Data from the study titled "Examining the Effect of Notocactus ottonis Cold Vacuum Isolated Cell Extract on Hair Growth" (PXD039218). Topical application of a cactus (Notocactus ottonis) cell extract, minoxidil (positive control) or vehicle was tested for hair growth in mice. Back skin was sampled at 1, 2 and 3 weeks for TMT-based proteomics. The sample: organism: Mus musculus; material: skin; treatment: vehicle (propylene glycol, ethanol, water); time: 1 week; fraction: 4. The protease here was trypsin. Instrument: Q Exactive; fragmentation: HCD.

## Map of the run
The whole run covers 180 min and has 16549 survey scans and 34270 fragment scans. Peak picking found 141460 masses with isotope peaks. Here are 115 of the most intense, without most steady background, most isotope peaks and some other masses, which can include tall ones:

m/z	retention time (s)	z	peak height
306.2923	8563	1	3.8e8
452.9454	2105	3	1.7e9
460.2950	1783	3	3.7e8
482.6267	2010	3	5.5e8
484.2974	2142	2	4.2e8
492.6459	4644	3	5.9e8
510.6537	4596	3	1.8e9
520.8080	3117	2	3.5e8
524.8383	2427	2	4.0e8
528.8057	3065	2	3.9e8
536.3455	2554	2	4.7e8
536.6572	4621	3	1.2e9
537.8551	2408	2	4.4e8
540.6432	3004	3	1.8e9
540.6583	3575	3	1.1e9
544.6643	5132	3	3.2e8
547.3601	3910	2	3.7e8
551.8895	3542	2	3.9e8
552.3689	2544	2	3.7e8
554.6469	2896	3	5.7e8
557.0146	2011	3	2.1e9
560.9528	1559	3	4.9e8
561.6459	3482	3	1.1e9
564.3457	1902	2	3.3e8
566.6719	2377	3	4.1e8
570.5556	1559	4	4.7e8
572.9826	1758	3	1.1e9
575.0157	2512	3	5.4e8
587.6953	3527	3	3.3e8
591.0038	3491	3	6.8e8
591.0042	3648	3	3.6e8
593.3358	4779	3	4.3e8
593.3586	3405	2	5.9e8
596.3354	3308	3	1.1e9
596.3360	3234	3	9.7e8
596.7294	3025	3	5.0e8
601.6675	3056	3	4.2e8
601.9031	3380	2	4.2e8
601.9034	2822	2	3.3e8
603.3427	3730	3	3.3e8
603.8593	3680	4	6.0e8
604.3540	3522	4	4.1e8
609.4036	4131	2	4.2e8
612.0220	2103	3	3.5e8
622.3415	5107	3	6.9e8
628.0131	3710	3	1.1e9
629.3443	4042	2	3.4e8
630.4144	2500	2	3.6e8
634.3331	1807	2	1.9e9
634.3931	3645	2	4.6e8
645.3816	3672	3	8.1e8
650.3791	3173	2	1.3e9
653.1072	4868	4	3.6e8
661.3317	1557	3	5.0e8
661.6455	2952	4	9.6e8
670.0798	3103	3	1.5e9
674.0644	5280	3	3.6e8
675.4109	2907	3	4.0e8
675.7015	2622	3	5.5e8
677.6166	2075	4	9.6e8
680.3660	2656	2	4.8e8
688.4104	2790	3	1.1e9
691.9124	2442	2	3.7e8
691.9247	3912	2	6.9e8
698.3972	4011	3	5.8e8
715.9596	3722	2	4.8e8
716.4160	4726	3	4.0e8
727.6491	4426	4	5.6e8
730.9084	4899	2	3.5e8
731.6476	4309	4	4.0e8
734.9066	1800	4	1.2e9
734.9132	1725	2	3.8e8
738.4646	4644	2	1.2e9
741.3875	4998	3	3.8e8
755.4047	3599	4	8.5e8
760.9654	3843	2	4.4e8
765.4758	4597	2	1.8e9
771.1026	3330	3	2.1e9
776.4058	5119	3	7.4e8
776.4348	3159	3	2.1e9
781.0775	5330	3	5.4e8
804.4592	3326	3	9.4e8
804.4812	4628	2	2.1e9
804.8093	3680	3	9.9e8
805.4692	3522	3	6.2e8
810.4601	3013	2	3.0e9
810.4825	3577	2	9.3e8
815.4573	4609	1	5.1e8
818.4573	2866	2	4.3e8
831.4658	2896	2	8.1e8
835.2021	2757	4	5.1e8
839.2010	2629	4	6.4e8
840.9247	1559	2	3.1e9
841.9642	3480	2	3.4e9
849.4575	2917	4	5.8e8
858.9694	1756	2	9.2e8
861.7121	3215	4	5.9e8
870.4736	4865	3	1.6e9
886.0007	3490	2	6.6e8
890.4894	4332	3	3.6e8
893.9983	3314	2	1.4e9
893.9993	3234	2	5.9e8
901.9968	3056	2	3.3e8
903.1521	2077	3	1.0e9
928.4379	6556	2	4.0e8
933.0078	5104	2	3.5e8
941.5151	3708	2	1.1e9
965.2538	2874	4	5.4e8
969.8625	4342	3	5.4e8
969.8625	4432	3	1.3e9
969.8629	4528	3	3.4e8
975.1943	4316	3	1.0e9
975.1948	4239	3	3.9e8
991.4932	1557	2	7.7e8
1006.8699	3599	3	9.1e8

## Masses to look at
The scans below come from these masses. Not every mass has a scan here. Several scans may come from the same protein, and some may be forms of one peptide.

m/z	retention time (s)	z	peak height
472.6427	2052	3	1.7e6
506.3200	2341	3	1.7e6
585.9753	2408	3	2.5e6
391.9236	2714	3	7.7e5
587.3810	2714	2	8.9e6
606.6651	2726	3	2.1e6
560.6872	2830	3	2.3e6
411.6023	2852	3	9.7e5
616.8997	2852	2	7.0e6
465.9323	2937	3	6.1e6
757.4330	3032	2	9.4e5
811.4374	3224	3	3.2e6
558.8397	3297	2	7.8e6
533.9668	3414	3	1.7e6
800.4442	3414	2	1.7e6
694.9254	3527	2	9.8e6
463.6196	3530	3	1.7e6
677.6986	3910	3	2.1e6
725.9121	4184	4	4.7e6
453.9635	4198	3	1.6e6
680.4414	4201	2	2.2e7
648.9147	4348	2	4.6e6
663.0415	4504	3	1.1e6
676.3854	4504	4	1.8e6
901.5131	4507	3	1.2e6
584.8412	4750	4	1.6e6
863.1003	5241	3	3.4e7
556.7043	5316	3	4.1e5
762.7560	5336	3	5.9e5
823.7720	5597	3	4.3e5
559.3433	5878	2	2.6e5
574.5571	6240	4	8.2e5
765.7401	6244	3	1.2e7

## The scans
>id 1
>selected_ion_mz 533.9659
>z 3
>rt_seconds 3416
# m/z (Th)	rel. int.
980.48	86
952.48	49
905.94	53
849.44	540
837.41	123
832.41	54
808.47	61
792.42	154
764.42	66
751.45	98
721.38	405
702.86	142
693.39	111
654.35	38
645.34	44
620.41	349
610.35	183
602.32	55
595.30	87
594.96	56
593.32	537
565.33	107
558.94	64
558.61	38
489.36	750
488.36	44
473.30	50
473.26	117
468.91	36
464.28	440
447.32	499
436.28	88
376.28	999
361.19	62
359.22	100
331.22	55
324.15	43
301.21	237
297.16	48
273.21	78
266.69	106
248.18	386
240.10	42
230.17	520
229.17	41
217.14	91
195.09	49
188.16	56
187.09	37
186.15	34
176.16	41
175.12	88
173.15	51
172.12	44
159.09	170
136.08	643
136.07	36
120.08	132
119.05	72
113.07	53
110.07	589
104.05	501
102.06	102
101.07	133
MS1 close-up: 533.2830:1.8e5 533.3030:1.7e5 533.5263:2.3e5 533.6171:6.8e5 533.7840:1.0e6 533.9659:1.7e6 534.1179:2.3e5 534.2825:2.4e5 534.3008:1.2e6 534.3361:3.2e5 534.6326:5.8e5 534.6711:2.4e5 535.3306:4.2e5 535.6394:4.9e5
Ions assigned: y1 +K(+229.16) at 376.28 | y2 +L at 489.36 | y3 +M at 620.41 | y4 +M at 751.45 | y5 +G at 808.47 | b1 +(+229.16)-A at 301.21 | b2 +Y at 464.28 | b3 +E at 593.32 | b4 +Q at 721.38 | b5 +A at 792.42 | b6 +G at 849.44 | b7 +M at 980.48 | b6-NH3 at 832.41 | a1 at 273.21 | a2 at 436.28 | a3 at 565.33 | a4 at 693.39 | a5 at 764.42 | a7 at 952.48 | Imm-Q at 101.07 | Imm-E at 102.06 | Imm-M at 104.05 | Imm-Y at 136.08 | intact tag at 230.17
Best match: (+229.16)-AYEQAGMMLK(+229.16)
Confidence in the match: 0.99
Close rivals: n/a
Protein: Gamma-soluble NSF attachment protein (Napg, Q9CWZ7, Mus musculus)

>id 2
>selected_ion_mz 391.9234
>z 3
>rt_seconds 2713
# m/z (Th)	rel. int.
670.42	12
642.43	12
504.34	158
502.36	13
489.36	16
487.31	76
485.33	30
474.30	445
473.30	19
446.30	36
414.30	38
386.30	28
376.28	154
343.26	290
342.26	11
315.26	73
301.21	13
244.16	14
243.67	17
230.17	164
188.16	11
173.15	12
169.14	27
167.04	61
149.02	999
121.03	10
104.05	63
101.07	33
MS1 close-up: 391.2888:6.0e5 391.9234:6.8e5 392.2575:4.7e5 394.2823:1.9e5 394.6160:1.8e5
Ions assigned: y1 +K(+229.16) at 376.28 | y3 +AG at 504.34 | b1 +(+229.16)-L at 343.26 | b2 +M at 474.30 | b4 +VP at 670.42 | y3-NH3 at 487.31 | y3-NH3++ at 244.16 | a1 at 315.26 | a2 at 446.30 | a4 at 642.43 | Imm-M at 104.05 | intact tag at 230.17
Best match: (+229.16)-LMVPAGK(+229.16)
Confidence in the match: 0.90
Close rivals: n/a
Protein: Dehydrogenase/reductase SDR family member 1 (Dhrs1, Q99L04, Mus musculus)

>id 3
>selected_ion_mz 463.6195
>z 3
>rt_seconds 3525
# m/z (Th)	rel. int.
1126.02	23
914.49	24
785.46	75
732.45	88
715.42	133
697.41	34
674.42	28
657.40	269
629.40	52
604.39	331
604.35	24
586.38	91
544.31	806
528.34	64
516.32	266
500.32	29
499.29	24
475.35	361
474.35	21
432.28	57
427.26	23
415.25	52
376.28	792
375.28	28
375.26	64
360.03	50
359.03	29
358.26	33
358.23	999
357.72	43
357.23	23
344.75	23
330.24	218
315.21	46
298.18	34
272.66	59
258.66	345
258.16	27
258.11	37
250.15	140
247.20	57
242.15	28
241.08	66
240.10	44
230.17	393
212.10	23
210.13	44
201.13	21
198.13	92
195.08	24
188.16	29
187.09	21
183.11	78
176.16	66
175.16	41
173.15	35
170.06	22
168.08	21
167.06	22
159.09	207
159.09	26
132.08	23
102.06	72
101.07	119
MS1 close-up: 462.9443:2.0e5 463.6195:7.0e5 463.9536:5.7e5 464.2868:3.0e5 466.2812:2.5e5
Ions assigned: y1 +K(+229.16) at 376.28 | y2 +V at 475.35 | y3 +E at 604.39 | y4 +Q at 732.45 | b1 +(+229.16)-Q at 358.23 | b2 +W at 544.31 | b3 +L at 657.40 | b4 +Q at 785.46 | y3-H2O at 586.38 | y4-NH3 at 715.42 | y4-H2O++ at 357.72 | a1 at 330.24 | a2 at 516.32 | a3 at 629.40 | int QE-H2O at 240.10 | int LQ at 242.15 | int QE at 258.11 | Imm-Q at 101.07 | Imm-E at 102.06 | Imm-W at 159.09 | intact tag at 230.17
Best match: (+229.16)-QWLQEVK(+229.16)
Confidence in the match: 0.99
Close rivals: n/a
Protein: Aspartate aminotransferase, mitochondrial (Got2, P05202, Mus musculus)

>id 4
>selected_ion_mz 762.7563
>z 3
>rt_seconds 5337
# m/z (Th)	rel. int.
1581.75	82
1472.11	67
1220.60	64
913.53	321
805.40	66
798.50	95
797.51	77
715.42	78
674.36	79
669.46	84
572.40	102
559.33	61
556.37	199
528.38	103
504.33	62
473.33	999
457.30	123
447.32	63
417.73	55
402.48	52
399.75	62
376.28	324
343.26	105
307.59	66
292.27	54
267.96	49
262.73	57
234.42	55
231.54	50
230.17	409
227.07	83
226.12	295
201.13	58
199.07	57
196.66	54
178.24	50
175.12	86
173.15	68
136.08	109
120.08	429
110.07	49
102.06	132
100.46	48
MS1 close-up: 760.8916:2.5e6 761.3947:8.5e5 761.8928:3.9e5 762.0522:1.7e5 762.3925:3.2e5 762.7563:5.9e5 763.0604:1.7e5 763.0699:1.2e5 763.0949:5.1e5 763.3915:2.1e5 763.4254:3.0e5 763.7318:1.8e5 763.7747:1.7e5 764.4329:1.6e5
Ions assigned: y1 +K(+229.16) at 376.28 | y2 +P at 473.33 | y3 +V at 572.40 | y5 +PQ at 797.51 | b1 +(+229.16)-I at 343.26 | b2 +N at 457.30 | b3 +V at 556.37 | b4 +L at 669.46 | b5 +E at 798.50 | b6 +D at 913.53 | a3 at 528.38 | int PQ at 226.12 | Imm-E at 102.06 | Imm-F at 120.08 | intact tag at 230.17
Best match: (+229.16)-INVLEDFEGENPQVPK(+229.16)
Confidence in the match: 0.99
Close rivals: n/a
Protein: Ephrin-A3 (Efna3, O08545, Mus musculus)

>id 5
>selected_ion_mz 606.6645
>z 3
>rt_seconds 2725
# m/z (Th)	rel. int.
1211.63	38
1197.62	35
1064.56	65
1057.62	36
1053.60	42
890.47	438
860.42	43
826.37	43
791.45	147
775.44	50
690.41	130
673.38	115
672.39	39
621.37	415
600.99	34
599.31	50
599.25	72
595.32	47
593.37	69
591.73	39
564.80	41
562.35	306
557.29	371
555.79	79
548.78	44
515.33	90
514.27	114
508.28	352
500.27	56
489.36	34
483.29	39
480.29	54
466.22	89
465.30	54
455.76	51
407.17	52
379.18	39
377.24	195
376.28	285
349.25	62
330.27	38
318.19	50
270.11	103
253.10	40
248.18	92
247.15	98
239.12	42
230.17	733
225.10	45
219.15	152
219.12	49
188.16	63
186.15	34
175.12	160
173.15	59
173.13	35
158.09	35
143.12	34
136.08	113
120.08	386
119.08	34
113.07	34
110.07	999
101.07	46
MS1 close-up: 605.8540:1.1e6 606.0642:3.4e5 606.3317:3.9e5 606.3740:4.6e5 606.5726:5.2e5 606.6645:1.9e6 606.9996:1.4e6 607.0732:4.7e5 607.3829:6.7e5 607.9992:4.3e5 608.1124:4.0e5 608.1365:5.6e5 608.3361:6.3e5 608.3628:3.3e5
Ions assigned: y1 +K(+229.16) at 376.28 | y3 +GE at 562.35 | y4 +Q at 690.41 | y5 +T at 791.45 | y9 at 1197.62 | y9++ at 599.31 | b1 +(+229.16)-F at 377.24 | b2 +M at 508.28 | b3 +L at 621.37 | b5 +PG at 775.44 | b6 +D at 890.47 | b7++ +H at 514.27 | b8++ +T at 564.80 | y4-H2O at 672.39 | y4-NH3 at 673.38 | y6-H2O++ at 455.76 | b8-H2O++ at 555.79 | a1 at 349.25 | a2 at 480.29 | a3 at 593.37 | p-NH3+++ at 600.99 | int DH-CO at 225.10 | int HT at 239.12 | int DH at 253.10 | int PGD at 270.11 | int PGDH at 407.17 | Imm-Q at 101.07 | Imm-H at 110.07 | Imm-F at 120.08 | intact tag at 230.17
Best match: (+229.16)-FMLPGDHTQGEK(+229.16)
Confidence in the match: 0.99
Close rivals: n/a
Protein: Metalloreductase STEAP3 (Steap3, Q8CI59, Mus musculus)

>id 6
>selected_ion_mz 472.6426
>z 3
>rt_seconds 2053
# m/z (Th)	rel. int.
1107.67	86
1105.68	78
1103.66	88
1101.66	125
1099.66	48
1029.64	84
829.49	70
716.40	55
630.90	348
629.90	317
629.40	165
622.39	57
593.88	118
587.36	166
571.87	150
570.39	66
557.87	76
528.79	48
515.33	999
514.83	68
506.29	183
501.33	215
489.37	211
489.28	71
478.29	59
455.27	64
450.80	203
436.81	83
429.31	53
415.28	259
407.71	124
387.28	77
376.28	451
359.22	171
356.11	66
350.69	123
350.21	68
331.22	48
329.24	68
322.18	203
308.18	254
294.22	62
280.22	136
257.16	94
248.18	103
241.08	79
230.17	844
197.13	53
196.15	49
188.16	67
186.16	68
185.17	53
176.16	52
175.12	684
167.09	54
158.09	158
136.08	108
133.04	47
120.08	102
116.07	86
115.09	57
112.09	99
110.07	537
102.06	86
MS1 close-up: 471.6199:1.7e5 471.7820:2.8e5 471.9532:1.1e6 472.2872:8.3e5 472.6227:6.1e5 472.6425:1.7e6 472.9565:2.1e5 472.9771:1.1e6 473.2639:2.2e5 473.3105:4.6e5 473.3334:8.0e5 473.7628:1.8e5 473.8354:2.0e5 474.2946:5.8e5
Ions assigned: y1 +R at 175.12 | y3 +IV at 387.28 | y5 +AE at 587.36 | y6 +E at 716.40 | y7 +L at 829.49 | b1++ +(+229.16)-K(+229.16) at 294.22 | b3++ +LE at 415.28 | b4++ +A at 450.80 | b5 +E at 1029.64 | b5++ at 515.33 | b6++ +I at 571.87 | y1-NH3 at 158.09 | y2-NH3 at 257.16 | Imm-E at 102.06 | Imm-R-NH3 at 112.09 | intact tag at 230.17
Best match: (+229.16)-K(+229.16)LEAEIVR
Confidence in the match: 0.99
Close rivals: n/a
Protein: Sphingosine-1-phosphate lyase 1 (Sgpl1, Q8R0X7, Mus musculus)

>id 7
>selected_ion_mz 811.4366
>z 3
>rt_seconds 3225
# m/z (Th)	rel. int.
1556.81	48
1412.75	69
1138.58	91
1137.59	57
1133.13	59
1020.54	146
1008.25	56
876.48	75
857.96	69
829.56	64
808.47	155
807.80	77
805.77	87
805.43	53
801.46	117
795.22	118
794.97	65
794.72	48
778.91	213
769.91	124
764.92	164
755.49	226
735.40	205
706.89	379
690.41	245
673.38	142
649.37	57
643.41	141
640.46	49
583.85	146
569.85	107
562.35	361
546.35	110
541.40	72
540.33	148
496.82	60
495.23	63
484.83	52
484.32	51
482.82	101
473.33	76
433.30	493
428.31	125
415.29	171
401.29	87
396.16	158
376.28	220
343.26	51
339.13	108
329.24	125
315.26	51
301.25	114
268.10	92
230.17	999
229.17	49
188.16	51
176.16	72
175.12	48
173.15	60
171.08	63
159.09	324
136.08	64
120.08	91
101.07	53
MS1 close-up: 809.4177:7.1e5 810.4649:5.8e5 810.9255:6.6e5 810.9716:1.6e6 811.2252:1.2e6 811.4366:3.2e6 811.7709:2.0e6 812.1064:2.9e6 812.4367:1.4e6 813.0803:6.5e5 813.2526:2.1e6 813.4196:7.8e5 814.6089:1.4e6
Ions assigned: y1 +K(+229.16) at 376.28 | y2 +G at 433.30 | y3 +E at 562.35 | y4 +Q at 690.41 | y5 +W at 876.48 | y7 +GS at 1020.54 | b1 +(+229.16)-L at 343.26 | b3 +K(+229.16)E at 829.56 | b3++ at 415.29 | b4++ +Y at 496.82 | b5++ +S at 540.33 | b6++ +S at 583.85 | b7++ +M at 649.37 | b8 +D at 1412.75 | b8++ at 706.89 | b9++ +G at 735.40 | b10 +S at 1556.81 | b10++ at 778.91 | y4-NH3 at 673.38 | b10-H2O++ at 769.91 | a1 at 315.26 | p-H2O+++ at 805.43 | p-NH3+++ at 805.77 | Imm-Q at 101.07 | Imm-Y at 136.08 | Imm-W at 159.09 | intact tag at 230.17
Best match: (+229.16)-LK(+229.16)EYSSMDGSWQEGK(+229.16)
Confidence in the match: 0.99
Close rivals: n/a
Protein: Sphingosine-1-phosphate lyase 1 (Sgpl1, Q8R0X7, Mus musculus)

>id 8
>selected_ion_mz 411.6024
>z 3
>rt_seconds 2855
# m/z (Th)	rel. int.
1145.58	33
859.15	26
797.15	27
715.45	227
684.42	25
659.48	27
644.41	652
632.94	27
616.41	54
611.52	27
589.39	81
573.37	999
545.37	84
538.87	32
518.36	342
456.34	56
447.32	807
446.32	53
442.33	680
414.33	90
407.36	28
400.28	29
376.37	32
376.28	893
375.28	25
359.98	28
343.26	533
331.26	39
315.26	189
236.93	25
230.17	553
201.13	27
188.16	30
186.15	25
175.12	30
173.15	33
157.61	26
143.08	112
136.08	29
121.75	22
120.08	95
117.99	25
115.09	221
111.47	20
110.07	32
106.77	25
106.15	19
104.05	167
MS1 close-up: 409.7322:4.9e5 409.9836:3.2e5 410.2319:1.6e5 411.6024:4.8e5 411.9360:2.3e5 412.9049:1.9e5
Ions assigned: y1 +K(+229.16) at 376.28 | y2 +A at 447.32 | y3 +A at 518.36 | y4 +A at 589.39 | b1 +(+229.16)-I at 343.26 | b2 +V at 442.33 | b3 +M at 573.37 | b4 +A at 644.41 | b5 +A at 715.45 | a1 at 315.26 | a2 at 414.33 | a3 at 545.37 | a4 at 616.41 | int AA-CO at 115.09 | int AA at 143.08 | Imm-M at 104.05 | intact tag at 230.17
Best match: (+229.16)-IVMAAAAK(+229.16)
Confidence in the match: 0.99
Close rivals: n/a
Protein: Aldehyde dehydrogenase, dimeric NADP-preferring (Aldh3a1, P47739, Mus musculus) (or a close relative)

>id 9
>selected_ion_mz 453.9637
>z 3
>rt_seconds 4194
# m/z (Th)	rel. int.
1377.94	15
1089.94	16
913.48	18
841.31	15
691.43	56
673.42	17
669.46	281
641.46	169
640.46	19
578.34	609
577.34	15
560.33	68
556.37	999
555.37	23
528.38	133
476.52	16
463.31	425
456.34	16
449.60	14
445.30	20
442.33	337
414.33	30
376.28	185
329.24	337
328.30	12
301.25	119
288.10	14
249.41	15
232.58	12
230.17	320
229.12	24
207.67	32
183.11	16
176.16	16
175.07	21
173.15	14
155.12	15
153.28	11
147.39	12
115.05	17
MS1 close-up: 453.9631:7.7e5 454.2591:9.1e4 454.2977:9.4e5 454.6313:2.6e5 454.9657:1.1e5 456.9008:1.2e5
Ions assigned: y1 +K(+229.16) at 376.28 | y2 +S at 463.31 | y3 +D at 578.34 | y4 +I at 691.43 | b1 +(+229.16)-V at 329.24 | b2 +I at 442.33 | b3 +N at 556.37 | b4 +L at 669.46 | y2-H2O at 445.30 | y3-H2O at 560.33 | y4-H2O at 673.42 | a1 at 301.25 | a2 at 414.33 | a3 at 528.38 | a4 at 641.46 | int ID at 229.12 | intact tag at 230.17
Best match: (+229.16)-VINLIDSK(+229.16)
Confidence in the match: 0.99
Close rivals: n/a
Protein: Aldehyde dehydrogenase, dimeric NADP-preferring (Aldh3a1, P47739, Mus musculus)

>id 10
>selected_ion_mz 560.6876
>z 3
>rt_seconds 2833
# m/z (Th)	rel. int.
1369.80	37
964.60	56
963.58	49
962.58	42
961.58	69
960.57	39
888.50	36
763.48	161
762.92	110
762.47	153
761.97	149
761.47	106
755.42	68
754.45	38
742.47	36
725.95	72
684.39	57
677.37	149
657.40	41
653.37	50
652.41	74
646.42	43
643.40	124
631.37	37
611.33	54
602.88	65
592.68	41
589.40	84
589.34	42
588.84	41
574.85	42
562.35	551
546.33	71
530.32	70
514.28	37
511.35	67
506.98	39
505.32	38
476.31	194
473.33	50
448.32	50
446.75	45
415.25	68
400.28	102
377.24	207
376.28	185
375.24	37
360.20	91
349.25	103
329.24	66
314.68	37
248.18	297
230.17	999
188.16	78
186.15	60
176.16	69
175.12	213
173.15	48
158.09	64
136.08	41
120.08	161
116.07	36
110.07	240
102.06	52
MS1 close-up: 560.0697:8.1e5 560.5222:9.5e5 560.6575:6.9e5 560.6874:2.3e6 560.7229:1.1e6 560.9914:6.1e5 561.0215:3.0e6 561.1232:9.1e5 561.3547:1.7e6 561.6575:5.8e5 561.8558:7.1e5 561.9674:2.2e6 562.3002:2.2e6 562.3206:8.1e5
Ions assigned: y1 +K(+229.16) at 376.28 | y2 +E at 505.32 | y3 +G at 562.35 | y4 +N(+0.98) at 677.37 | y6++ +GK(+229.16) at 546.33 | y7++ +I at 602.88 | y8++ +V at 652.41 | b1 +(+229.16)-F at 377.24 | b2 +V at 476.31 | b3 +I at 589.40 | b4 +G at 646.42 | y8-H2O++ at 643.40 | a1 at 349.25 | a2 at 448.32 | int GK(+229.16)N(+0.98) at 530.32 | Imm-E at 102.06 | Imm-F at 120.08 | intact tag at 230.17
Best match: (+229.16)-FVIGK(+229.16)N(+0.98)GEK(+229.16)
Confidence in the match: 0.99
Close rivals: n/a
Protein: Vigilin (Hdlbp, Q8VDJ3, Mus musculus)

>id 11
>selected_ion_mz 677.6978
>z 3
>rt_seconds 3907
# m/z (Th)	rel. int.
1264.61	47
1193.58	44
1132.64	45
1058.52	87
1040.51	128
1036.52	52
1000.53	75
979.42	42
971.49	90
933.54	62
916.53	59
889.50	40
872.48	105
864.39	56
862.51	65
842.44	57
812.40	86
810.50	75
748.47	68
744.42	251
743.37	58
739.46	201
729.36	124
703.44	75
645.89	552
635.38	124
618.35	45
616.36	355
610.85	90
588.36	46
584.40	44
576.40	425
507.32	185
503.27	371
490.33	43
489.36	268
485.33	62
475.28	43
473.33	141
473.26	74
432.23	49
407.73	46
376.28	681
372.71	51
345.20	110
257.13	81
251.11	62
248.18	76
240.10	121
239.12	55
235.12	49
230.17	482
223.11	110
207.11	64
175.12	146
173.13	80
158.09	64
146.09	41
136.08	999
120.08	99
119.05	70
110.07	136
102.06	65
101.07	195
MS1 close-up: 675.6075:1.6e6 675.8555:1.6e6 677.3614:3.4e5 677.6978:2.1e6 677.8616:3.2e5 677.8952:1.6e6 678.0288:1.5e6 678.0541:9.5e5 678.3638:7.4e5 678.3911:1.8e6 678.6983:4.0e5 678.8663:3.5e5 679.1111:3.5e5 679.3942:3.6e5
Ions assigned: y1 +K(+229.16) at 376.28 | y2 +L at 489.36 | y3 +S at 576.40 | y4 +Y at 739.46 | y5 +A at 810.50 | b6 at 729.36 | b7 +L at 842.44 | b8 +E at 971.49 | b9 +S at 1058.52 | b9-H2O at 1040.51 | Imm-E at 102.06 | Imm-Y at 136.08 | intact tag at 230.17
Best match: IDTRNELESYAYSLK(+229.16)
Confidence in the match: 0.99
Close rivals: n/a
Protein: Endoplasmic reticulum chaperone BiP (Hspa5, P20029, Mus musculus)

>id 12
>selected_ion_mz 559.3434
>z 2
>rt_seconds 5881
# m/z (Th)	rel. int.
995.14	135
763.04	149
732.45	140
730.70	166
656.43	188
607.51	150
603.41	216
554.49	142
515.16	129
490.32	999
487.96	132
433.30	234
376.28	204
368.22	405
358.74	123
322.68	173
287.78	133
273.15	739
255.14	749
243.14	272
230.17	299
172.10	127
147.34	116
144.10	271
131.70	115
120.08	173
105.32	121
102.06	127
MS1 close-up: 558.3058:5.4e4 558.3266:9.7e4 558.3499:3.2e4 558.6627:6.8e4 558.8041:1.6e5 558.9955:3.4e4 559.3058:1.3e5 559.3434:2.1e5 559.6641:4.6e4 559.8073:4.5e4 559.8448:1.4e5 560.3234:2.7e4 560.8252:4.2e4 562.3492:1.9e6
Ions assigned: no ion series assigned
Best match: no confident match

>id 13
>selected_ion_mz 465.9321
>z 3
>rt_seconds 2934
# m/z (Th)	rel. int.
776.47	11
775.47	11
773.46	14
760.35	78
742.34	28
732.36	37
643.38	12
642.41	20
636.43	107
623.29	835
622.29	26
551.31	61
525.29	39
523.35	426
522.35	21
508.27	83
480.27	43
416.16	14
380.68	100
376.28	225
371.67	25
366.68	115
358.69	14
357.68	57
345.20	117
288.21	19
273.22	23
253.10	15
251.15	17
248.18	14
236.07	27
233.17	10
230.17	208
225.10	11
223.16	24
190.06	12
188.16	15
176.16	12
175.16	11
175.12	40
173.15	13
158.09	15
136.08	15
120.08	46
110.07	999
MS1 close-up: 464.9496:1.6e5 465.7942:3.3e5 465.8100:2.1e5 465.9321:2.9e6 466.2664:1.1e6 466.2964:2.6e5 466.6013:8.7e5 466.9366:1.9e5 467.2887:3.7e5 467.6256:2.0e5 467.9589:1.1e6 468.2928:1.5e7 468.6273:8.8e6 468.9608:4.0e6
Ions assigned: y1 +K(+229.16) at 376.28 | y2 +F at 523.35 | y3 +L at 636.43 | b1 +(+229.16)-D at 345.20 | b2 +Y at 508.27 | b3 +D at 623.29 | b4 +H at 760.35 | b4++ at 380.68 | b4-H2O at 742.34 | b4-H2O++ at 371.67 | a2 at 480.27 | a4 at 732.36 | int HL-CO at 223.16 | int DH-CO at 225.10 | int HL at 251.15 | int DH at 253.10 | int YDH at 416.16 | Imm-H at 110.07 | Imm-F at 120.08 | Imm-Y at 136.08 | intact tag at 230.17
Best match: (+229.16)-DYDHLFK(+229.16)
Confidence in the match: 0.99
Close rivals: n/a
Protein: Ras-related protein Rab-35 (Rab35, Q6PHN9, Mus musculus)

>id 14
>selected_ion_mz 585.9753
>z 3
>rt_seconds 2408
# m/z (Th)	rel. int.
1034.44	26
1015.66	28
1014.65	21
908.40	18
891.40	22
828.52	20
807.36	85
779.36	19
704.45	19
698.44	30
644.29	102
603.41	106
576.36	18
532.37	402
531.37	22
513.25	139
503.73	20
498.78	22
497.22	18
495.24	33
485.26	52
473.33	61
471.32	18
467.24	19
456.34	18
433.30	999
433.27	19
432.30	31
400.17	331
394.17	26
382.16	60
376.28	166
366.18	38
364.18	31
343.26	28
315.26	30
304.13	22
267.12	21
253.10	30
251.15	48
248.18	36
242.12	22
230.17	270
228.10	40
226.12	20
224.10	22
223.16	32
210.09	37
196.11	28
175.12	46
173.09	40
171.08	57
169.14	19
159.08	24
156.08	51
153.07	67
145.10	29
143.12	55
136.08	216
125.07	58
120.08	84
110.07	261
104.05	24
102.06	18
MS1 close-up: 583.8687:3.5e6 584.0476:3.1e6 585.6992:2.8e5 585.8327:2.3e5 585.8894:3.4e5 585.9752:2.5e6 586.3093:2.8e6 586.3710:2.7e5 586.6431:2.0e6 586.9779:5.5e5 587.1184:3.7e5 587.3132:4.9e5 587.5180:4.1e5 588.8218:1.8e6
Ions assigned: y1 +K(+229.16) at 376.28 | y2 +G at 433.30 | y3 +V at 532.37 | y4 +A at 603.41 | y5 +T at 704.45 | b3 +FDH at 400.17 | b4 +I at 513.25 | b5 +M at 644.29 | b6 +Y at 807.36 | b7 +T at 908.40 | b3-H2O at 382.16 | b4-H2O at 495.24 | a4 at 485.26 | a6 at 779.36 | int TA-CO at 145.10 | int TG at 159.08 | int TA at 173.09 | int HI-CO at 223.16 | int HI at 251.15 | int DH at 253.10 | int DHI at 366.18 | int DHIM at 497.22 | Imm-M at 104.05 | Imm-H at 110.07 | Imm-F at 120.08 | Imm-Y at 136.08 | intact tag at 230.17
Best match: FDHIMYTGSTAVGK(+229.16)
Confidence in the match: 0.99
Close rivals: n/a
Protein: Aldehyde dehydrogenase, dimeric NADP-preferring (Aldh3a1, P47739, Mus musculus)

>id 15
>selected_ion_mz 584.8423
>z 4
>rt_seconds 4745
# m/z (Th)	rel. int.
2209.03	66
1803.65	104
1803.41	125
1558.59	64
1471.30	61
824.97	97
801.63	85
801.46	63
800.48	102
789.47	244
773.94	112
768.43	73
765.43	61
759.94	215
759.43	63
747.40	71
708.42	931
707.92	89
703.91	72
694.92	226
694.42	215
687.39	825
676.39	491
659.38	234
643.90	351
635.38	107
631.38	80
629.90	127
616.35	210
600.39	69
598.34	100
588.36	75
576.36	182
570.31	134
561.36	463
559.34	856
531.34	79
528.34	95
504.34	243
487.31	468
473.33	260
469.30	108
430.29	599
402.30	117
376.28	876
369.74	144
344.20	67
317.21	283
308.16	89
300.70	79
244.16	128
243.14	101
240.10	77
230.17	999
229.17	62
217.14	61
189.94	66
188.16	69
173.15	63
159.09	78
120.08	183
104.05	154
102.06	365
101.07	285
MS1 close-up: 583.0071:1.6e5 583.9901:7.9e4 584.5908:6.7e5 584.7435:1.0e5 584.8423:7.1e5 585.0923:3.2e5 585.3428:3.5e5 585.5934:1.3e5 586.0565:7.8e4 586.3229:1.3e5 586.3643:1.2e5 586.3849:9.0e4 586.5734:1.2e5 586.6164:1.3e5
Ions assigned: y1 +K(+229.16) at 376.28 | y2 +Q at 504.34 | y3 +G at 561.36 | y4 +N(+0.98) at 676.39 | y5 +L at 789.47 | y8++ +K(+229.16)EM at 703.91 | y9++ +E at 768.43 | y10++ +L at 824.97 | b1 +(+229.16)-S at 317.21 | b2 +I at 430.29 | b3 +E at 559.34 | b4 +Q at 687.39 | b5 +L at 800.48 | b7++ +EK(+229.16) at 643.90 | b8++ +E at 708.42 | b9++ +M at 773.94 | y2-NH3 at 487.31 | y2-NH3++ at 244.16 | y9-H2O++ at 759.43 | b7-NH3++ at 635.38 | b9-NH3++ at 765.43 | a2 at 402.30 | a3 at 531.34 | int IE at 243.14 | int EK(+229.16)E-H2O at 598.34 | int LEK(+229.16) at 600.39 | int EK(+229.16)E at 616.35 | int EK(+229.16)EM at 747.40 | Imm-Q at 101.07 | Imm-E at 102.06 | Imm-M at 104.05 | intact tag at 230.17 | y9-H2O++ M+1 at 759.94
Best match: (+229.16)-SIEQLEK(+229.16)EMLN(+0.98)GQK(+229.16) at M+1
Confidence in the match: 0.90
Close rivals: n/a
Protein: Glycerol-3-phosphate dehydrogenase [NAD(+)], cytoplasmic (Gpd1, P13707, Mus musculus)

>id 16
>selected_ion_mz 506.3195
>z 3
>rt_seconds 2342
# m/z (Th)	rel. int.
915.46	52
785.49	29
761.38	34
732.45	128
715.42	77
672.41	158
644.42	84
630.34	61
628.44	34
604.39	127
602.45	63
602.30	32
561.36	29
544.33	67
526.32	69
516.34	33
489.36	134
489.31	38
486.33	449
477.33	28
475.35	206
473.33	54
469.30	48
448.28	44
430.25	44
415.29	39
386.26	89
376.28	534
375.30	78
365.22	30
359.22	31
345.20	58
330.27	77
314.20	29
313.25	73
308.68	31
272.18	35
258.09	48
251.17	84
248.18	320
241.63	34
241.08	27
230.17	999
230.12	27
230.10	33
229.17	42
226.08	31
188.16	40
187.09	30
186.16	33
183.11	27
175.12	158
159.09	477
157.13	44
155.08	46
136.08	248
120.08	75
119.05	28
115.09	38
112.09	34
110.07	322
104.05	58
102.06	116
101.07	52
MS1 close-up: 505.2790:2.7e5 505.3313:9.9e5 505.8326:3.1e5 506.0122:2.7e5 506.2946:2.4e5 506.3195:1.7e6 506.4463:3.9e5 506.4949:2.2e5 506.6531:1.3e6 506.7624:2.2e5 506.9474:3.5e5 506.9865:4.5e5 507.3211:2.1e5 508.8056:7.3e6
Relative to scan 3, the neutral mass is about 128.10 Da heavier. Recurring here: that scan's y1, y2, y3 and y4. Shifted by that mass: scan 3's b1 to 486.33 (b2 here), b2 to 672.41 (b3 here), b3 to 785.49 (b4 here).
Ions assigned: y1 +K(+229.16) at 376.28 | y2 +V at 475.35 | y3 +E at 604.39 | y4 +Q at 732.45 | b2 +K(+229.16)Q at 486.33 | b3 +W at 672.41 | b4 +L at 785.49 | y4-NH3 at 715.42 | b2-NH3 at 469.30 | b5-H2O++ at 448.28 | a1 at 330.27 | a3 at 644.42 | Imm-Q at 101.07 | Imm-E at 102.06 | Imm-W at 159.09 | intact tag at 230.17
Best match: K(+229.16)QWLQEVK(+229.16)
Confidence in the match: 0.90
Close rivals: n/a
Protein: Aspartate aminotransferase, mitochondrial (Got2, P05202, Mus musculus)

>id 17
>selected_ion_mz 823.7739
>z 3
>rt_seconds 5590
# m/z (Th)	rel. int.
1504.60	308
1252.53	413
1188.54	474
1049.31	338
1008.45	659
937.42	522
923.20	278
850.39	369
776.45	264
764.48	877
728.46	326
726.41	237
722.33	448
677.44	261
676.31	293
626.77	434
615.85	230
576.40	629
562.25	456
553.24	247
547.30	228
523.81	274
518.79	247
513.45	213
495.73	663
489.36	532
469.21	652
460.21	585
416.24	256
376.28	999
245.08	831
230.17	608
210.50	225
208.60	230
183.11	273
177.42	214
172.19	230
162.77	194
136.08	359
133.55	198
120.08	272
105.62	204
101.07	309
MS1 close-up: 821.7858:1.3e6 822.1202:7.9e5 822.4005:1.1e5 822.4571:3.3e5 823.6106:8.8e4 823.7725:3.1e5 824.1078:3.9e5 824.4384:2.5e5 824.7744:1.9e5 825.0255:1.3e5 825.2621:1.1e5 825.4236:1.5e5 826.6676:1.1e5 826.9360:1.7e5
Ions assigned: y1 +K(+229.16) at 376.28 | y2 +L at 489.36 | y3 +S at 576.40 | y4 +T at 677.44 | y5 +S at 764.48 | b4 at 722.33 | b5 +Q at 850.39 | b6 +S at 937.42 | b7 +A at 1008.45 | b9 +DE at 1252.53 | b9-CH4SO at 1188.54 | Imm-Q at 101.07 | intact tag at 230.17
Best match: (+229.16)-M(+15.99)ESEQSADEVLAAVSTSLK(+229.16)
Confidence in the match: 0.99
Close rivals: n/a
Protein: Ectonucleoside triphosphate diphosphohydrolase 1 (Entpd1, P55772, Mus musculus)

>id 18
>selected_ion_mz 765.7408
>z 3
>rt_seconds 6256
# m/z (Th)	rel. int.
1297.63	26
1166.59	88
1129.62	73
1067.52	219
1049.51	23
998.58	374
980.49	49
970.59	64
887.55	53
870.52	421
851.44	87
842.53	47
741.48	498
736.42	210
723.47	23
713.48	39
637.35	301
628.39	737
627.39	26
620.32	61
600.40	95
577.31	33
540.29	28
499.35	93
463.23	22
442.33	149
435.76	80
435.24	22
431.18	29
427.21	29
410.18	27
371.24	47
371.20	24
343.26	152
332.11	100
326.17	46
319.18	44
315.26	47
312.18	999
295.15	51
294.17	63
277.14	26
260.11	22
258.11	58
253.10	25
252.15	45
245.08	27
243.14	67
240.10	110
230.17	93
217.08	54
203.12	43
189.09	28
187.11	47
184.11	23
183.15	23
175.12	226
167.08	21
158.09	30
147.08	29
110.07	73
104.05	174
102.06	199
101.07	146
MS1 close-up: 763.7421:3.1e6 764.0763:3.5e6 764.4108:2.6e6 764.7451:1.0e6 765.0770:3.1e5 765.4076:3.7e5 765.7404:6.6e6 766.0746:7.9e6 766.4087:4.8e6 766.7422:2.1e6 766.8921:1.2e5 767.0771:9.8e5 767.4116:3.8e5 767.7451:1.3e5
Ions assigned: y1 +R at 175.12 | y2 +H at 312.18 | y3 +D at 427.21 | y4 +L at 540.29 | y5 +P at 637.35 | y5++ at 319.18 | y6 +V at 736.42 | y7 +D at 851.44 | y8 +E at 980.49 | y9 +S at 1067.52 | y10 +V at 1166.59 | y11 +M at 1297.63 | b1 +(+229.16)-I at 343.26 | b2 +V at 442.33 | b3 +G at 499.35 | b4 +E at 628.39 | b5 +L at 741.48 | b6 +E at 870.52 | b7 +Q at 998.58 | b8 +M at 1129.62 | y1-NH3 at 158.09 | y2-H2O at 294.17 | y2-NH3 at 295.15 | y3-NH3 at 410.18 | y5-NH3 at 620.32 | y9-H2O at 1049.51 | b5-H2O at 723.47 | a1 at 315.26 | a4 at 600.40 | a5 at 713.48 | a6 at 842.53 | a7 at 970.59 | int VS at 187.11 | int SE-CO at 189.09 | int SE at 217.08 | int EQ-H2O at 240.10 | int EL at 243.14 | int ED at 245.08 | int DH at 253.10 | int EQ at 258.11 | int QM at 260.11 | int PLD at 326.17 | int SED at 332.11 | int LEQ at 371.20 | int VSED at 431.18 | int PLDH at 463.23 | Imm-Q at 101.07 | Imm-E at 102.06 | Imm-M at 104.05 | Imm-H at 110.07 | intact tag at 230.17
Best match: (+229.16)-IVGELEQMVSEDVPLDHR
Confidence in the match: 0.99
Close rivals: n/a
Protein: Vigilin (Hdlbp, Q8VDJ3, Mus musculus)

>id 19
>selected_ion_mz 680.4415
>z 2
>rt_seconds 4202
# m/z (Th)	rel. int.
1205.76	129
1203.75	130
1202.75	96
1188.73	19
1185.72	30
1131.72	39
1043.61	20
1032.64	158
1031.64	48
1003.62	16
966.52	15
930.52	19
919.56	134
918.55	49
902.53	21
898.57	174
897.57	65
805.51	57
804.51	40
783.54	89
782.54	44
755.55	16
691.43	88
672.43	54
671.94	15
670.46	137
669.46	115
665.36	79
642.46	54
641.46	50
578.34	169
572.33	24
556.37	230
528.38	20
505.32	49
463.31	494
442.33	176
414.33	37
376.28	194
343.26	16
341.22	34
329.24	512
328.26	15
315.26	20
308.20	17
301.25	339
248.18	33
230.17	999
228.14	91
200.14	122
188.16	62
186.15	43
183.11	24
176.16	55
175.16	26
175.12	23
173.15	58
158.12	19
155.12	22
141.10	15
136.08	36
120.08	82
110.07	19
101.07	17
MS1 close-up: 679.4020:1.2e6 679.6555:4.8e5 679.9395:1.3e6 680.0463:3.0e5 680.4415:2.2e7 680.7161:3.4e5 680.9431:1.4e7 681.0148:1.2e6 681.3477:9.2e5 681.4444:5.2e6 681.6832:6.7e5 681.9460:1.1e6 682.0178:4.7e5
The same neutral mass as scan 9, at another charge and at about the same time. Shared peaks include that scan's b1, b2, b3, b4, y1, y2, y3 and y4.
Ions assigned: y1 +K(+229.16) at 376.28 | y2 +S at 463.31 | y3 +D at 578.34 | y4 +I at 691.43 | y5 +L at 804.51 | y6 +N at 918.55 | y7 +I at 1031.64 | b1 +(+229.16)-V at 329.24 | b2 +I at 442.33 | b3 +N at 556.37 | b4 +L at 669.46 | b5 +I at 782.54 | b6 +D at 897.57 | a1 at 301.25 | a2 at 414.33 | a3 at 528.38 | a4 at 641.46 | int IN-CO at 200.14 | int IN at 228.14 | int INL at 341.22 | intact tag at 230.17
Best match: (+229.16)-VINLIDSK(+229.16)
Confidence in the match: 0.99
Close rivals: n/a
Protein: Aldehyde dehydrogenase, dimeric NADP-preferring (Aldh3a1, P47739, Mus musculus)

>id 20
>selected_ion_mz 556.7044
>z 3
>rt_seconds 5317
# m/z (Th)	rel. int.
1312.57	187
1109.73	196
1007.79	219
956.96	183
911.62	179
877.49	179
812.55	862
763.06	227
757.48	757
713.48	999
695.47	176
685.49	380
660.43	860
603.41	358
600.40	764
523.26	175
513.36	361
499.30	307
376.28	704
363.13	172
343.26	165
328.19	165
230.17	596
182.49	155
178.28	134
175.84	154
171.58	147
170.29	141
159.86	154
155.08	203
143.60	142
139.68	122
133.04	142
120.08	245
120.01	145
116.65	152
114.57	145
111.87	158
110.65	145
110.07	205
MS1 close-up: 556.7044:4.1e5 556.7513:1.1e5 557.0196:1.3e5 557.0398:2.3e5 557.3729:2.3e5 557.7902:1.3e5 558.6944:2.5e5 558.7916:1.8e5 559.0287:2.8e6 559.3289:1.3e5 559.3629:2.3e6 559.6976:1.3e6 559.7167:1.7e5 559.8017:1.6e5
Ions assigned: y1 +K(+229.16) at 376.28 | y4 +GGI at 603.41 | y5 +G at 660.43 | y6 +P at 757.48 | b1 +(+229.16)-L at 343.26 | b3 +GL at 513.36 | b4 +S at 600.40 | b5 +L at 713.48 | b6 +V at 812.55 | b7 +V at 911.62 | b5-H2O at 695.47 | a5 at 685.49 | int PG at 155.08 | intact tag at 230.17
Best match: (+229.16)-LGLSLVVPGGGIK(+229.16)
Confidence in the match: 0.99
Close rivals: n/a
Protein: Gamma-soluble NSF attachment protein (Napg, Q9CWZ7, Mus musculus)

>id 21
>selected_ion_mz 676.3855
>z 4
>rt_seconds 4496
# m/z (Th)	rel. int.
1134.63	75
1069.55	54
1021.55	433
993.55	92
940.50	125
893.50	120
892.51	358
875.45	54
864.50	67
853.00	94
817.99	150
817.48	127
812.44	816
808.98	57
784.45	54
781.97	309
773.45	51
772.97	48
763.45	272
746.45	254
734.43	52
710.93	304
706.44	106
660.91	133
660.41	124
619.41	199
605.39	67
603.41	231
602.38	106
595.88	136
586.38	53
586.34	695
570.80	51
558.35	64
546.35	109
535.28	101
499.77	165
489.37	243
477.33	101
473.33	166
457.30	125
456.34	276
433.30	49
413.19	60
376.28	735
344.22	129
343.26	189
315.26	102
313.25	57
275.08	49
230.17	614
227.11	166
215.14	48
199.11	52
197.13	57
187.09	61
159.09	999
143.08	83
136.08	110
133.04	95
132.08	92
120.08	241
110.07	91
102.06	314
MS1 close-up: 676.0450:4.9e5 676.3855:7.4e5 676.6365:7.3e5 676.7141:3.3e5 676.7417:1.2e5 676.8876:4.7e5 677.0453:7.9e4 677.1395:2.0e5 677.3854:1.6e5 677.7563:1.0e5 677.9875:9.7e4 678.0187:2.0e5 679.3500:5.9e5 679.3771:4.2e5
Ions assigned: y1 +K(+229.16) at 376.28 | y2 +T at 477.33 | y3 +Q at 605.39 | y4 +E at 734.43 | y5++ +K(+229.16) at 546.35 | y6++ +V at 595.88 | y7++ +E at 660.41 | y8++ +T at 710.93 | y9++ +A at 746.45 | y10++ +A at 781.97 | y11++ +A at 817.48 | y12++ +A at 853.00 | b1 +(+229.16)-N at 344.22 | b2 +L at 457.30 | b3 +E at 586.34 | b5 +PE at 812.44 | b7 +WA at 1069.55 | y10-H2O++ at 772.97 | y10-NH3++ at 773.45 | a3 at 558.35 | a5 at 784.45 | int AA at 143.08 | int EP-CO at 199.11 | int EP at 227.11 | int PEW at 413.19 | int EVK(+229.16) at 586.38 | Imm-E at 102.06 | Imm-W at 159.09 | intact tag at 230.17 | y7++ M+1 at 660.91 | y11++ M+1 at 817.99
Best match: (+229.16)-NLEPEWAAAATEVK(+229.16)EQTK(+229.16)
Confidence in the match: 0.99
Close rivals: n/a
Protein: Protein disulfide-isomerase A6 (Pdia6, Q922R8, Mus musculus)

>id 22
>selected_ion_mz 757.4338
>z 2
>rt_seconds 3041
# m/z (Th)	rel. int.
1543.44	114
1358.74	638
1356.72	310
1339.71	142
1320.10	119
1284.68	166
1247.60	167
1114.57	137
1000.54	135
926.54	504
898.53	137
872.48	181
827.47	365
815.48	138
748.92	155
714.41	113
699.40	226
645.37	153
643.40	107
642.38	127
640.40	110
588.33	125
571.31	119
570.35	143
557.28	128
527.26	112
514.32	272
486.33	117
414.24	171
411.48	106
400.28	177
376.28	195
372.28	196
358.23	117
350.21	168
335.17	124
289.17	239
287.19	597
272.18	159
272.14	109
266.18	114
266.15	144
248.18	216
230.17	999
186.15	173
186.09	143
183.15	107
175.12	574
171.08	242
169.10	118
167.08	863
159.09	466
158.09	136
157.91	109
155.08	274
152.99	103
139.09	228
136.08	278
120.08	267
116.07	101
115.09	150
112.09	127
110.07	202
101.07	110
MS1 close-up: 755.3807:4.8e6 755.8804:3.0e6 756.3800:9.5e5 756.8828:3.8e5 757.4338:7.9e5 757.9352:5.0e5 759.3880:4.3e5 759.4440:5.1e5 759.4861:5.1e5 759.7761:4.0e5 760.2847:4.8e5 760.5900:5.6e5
Ions assigned: y1 +R at 175.12 | y3 +GG at 289.17 | y5 +WI at 588.33 | y8 +GQV at 872.48 | y9 +Q at 1000.54 | b1 +(+229.16)-G at 287.19 | b2 +I at 400.28 | b3 +N at 514.32 | b4 +Q at 642.38 | b5 +G at 699.40 | b6 +Q at 827.47 | b7 +V at 926.54 | y1-NH3 at 158.09 | y3-NH3 at 272.14 | y5-NH3 at 571.31 | a2 at 372.28 | a3 at 486.33 | a7 at 898.53 | p-NH3++ at 748.92 | Imm-Q at 101.07 | Imm-R-NH3 at 112.09 | Imm-W at 159.09 | intact tag at 230.17
Best match: (+229.16)-GINQGQVWIGGR
Confidence in the match: 0.99
Close rivals: n/a
Protein: Bone marrow proteoglycan (Prg2, Q61878, Mus musculus)

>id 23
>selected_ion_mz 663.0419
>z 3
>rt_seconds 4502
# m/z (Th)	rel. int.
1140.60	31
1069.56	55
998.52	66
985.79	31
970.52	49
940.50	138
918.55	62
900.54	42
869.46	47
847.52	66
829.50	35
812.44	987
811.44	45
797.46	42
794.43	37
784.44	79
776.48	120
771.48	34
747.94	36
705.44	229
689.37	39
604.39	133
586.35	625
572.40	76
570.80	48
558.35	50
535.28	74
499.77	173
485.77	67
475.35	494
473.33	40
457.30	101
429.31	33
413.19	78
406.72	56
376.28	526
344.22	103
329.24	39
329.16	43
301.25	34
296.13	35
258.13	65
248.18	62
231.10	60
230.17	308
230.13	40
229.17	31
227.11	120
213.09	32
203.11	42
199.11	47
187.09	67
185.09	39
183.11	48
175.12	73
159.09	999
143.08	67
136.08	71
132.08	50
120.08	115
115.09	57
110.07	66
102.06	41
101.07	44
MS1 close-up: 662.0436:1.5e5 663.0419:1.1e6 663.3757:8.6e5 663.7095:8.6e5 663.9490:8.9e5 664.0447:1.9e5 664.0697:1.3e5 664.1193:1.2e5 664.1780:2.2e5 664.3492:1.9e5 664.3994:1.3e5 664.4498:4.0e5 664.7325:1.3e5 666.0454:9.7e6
Against scan 21, this peptide measures about 715.41 Da lighter. Recurring here: that scan's b1, b2, b3, b5, b7 and y1.
Ions assigned: y1 +K(+229.16) at 376.28 | y2 +V at 475.35 | y3 +E at 604.39 | y4 +T at 705.44 | y5 +A at 776.48 | y6 +A at 847.52 | y7 +A at 918.55 | b1 +(+229.16)-N at 344.22 | b2 +L at 457.30 | b3 +E at 586.35 | b5 +PE at 812.44 | b6 +W at 998.52 | b7 +A at 1069.56 | b8 +A at 1140.60 | y6-H2O at 829.50 | y7-H2O at 900.54 | b5-H2O at 794.43 | a2 at 429.31 | a3 at 558.35 | a5 at 784.44 | a6 at 970.52 | int AA-CO at 115.09 | int AA at 143.08 | int EP-CO at 199.11 | int TE-CO at 203.11 | int TE-H2O at 213.09 | int EP at 227.11 | int WA-CO at 230.13 | int TE at 231.10 | int WA at 258.13 | int WAA at 329.16 | int PEW at 413.19 | Imm-E at 102.06 | Imm-W at 159.09 | intact tag at 230.17
Best match: (+229.16)-NLEPEWAAAATEVK(+229.16)
Confidence in the match: 0.99
Close rivals: n/a
Protein: Protein disulfide-isomerase A6 (Pdia6, Q922R8, Mus musculus)

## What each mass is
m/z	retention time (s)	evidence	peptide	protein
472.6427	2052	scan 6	(+229.16)-K(+229.16)LEAEIVR	Sgpl1
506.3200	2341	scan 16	K(+229.16)QWLQEVK(+229.16)	Got2
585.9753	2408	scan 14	FDHIMYTGSTAVGK(+229.16)	Aldh3a1
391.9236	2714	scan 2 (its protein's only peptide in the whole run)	(+229.16)-LMVPAGK(+229.16)	Dhrs1 (rests on one peptide)
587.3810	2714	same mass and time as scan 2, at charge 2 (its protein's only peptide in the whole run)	(+229.16)-LMVPAGK(+229.16)	Dhrs1 (rests on one peptide)
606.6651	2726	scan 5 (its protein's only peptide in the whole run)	(+229.16)-FMLPGDHTQGEK(+229.16)	Steap3 (rests on one peptide)
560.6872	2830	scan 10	(+229.16)-FVIGK(+229.16)N(+0.98)GEK(+229.16)	Hdlbp
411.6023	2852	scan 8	(+229.16)-IVMAAAAK(+229.16)	Aldh3a1 (or a close relative)
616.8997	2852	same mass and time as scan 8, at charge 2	(+229.16)-IVMAAAAK(+229.16)	Aldh3a1 (or a close relative)
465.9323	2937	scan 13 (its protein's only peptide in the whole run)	(+229.16)-DYDHLFK(+229.16)	Rab35 (rests on one peptide)
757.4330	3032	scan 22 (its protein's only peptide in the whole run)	(+229.16)-GINQGQVWIGGR	Prg2 (rests on one peptide)
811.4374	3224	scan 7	(+229.16)-LK(+229.16)EYSSMDGSWQEGK(+229.16)	Sgpl1
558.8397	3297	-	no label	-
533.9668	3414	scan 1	(+229.16)-AYEQAGMMLK(+229.16)	Napg
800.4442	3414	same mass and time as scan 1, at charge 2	(+229.16)-AYEQAGMMLK(+229.16)	Napg
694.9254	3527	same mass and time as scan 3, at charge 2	(+229.16)-QWLQEVK(+229.16)	Got2
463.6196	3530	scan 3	(+229.16)-QWLQEVK(+229.16)	Got2
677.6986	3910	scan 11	IDTRNELESYAYSLK(+229.16)	Hspa5
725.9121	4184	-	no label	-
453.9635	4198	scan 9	(+229.16)-VINLIDSK(+229.16)	Aldh3a1
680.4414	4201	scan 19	(+229.16)-VINLIDSK(+229.16)	Aldh3a1
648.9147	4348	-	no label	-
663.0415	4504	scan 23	(+229.16)-NLEPEWAAAATEVK(+229.16)	Pdia6
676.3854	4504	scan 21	(+229.16)-NLEPEWAAAATEVK(+229.16)EQTK(+229.16)	Pdia6
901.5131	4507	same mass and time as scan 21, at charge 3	(+229.16)-NLEPEWAAAATEVK(+229.16)EQTK(+229.16)	Pdia6
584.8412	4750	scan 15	(+229.16)-SIEQLEK(+229.16)EMLN(+0.98)GQK(+229.16) at M+1	Gpd1
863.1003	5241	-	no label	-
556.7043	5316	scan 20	(+229.16)-LGLSLVVPGGGIK(+229.16)	Napg
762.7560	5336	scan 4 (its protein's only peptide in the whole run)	(+229.16)-INVLEDFEGENPQVPK(+229.16)	Efna3 (rests on one peptide)
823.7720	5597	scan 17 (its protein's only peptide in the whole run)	(+229.16)-M(+15.99)ESEQSADEVLAAVSTSLK(+229.16)	Entpd1 (rests on one peptide)
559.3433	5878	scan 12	no label	-
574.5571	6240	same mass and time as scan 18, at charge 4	(+229.16)-IVGELEQMVSEDVPLDHR	Hdlbp
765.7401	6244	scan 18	(+229.16)-IVGELEQMVSEDVPLDHR	Hdlbp

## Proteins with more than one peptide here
- Scans 1 and 20: 2 peptides of Gamma-soluble NSF attachment protein (Napg, Q9CWZ7, Mus musculus). These scans cover residues 77-86 and 269-281 of its 312 residues.
- Scans 3 and 16: 2 peptides of Aspartate aminotransferase, mitochondrial (Got2, P05202, Mus musculus). These scans cover residues 338-345 of its 430 residues.
- Scans 6 and 7: 2 peptides of Sphingosine-1-phosphate lyase 1 (Sgpl1, Q8R0X7, Mus musculus). These scans cover residues 130-144 and 183-190 of its 568 residues.
- Scans 8, 9, 14 and 19: 3 peptides of Aldehyde dehydrogenase, dimeric NADP-preferring (Aldh3a1, P47739, Mus musculus). These scans cover residues 181-202 and 294-301 of its 453 residues. 1 of the peptides could also come from a close relative.
- Scans 10 and 18: 2 peptides of Vigilin (Hdlbp, Q8VDJ3, Mus musculus). These scans cover residues 164-172 and 1120-1137 of its 1268 residues.
- Scans 21 and 23: 2 peptides of Protein disulfide-isomerase A6 (Pdia6, Q922R8, Mus musculus). These scans cover residues 195-212 of its 440 residues.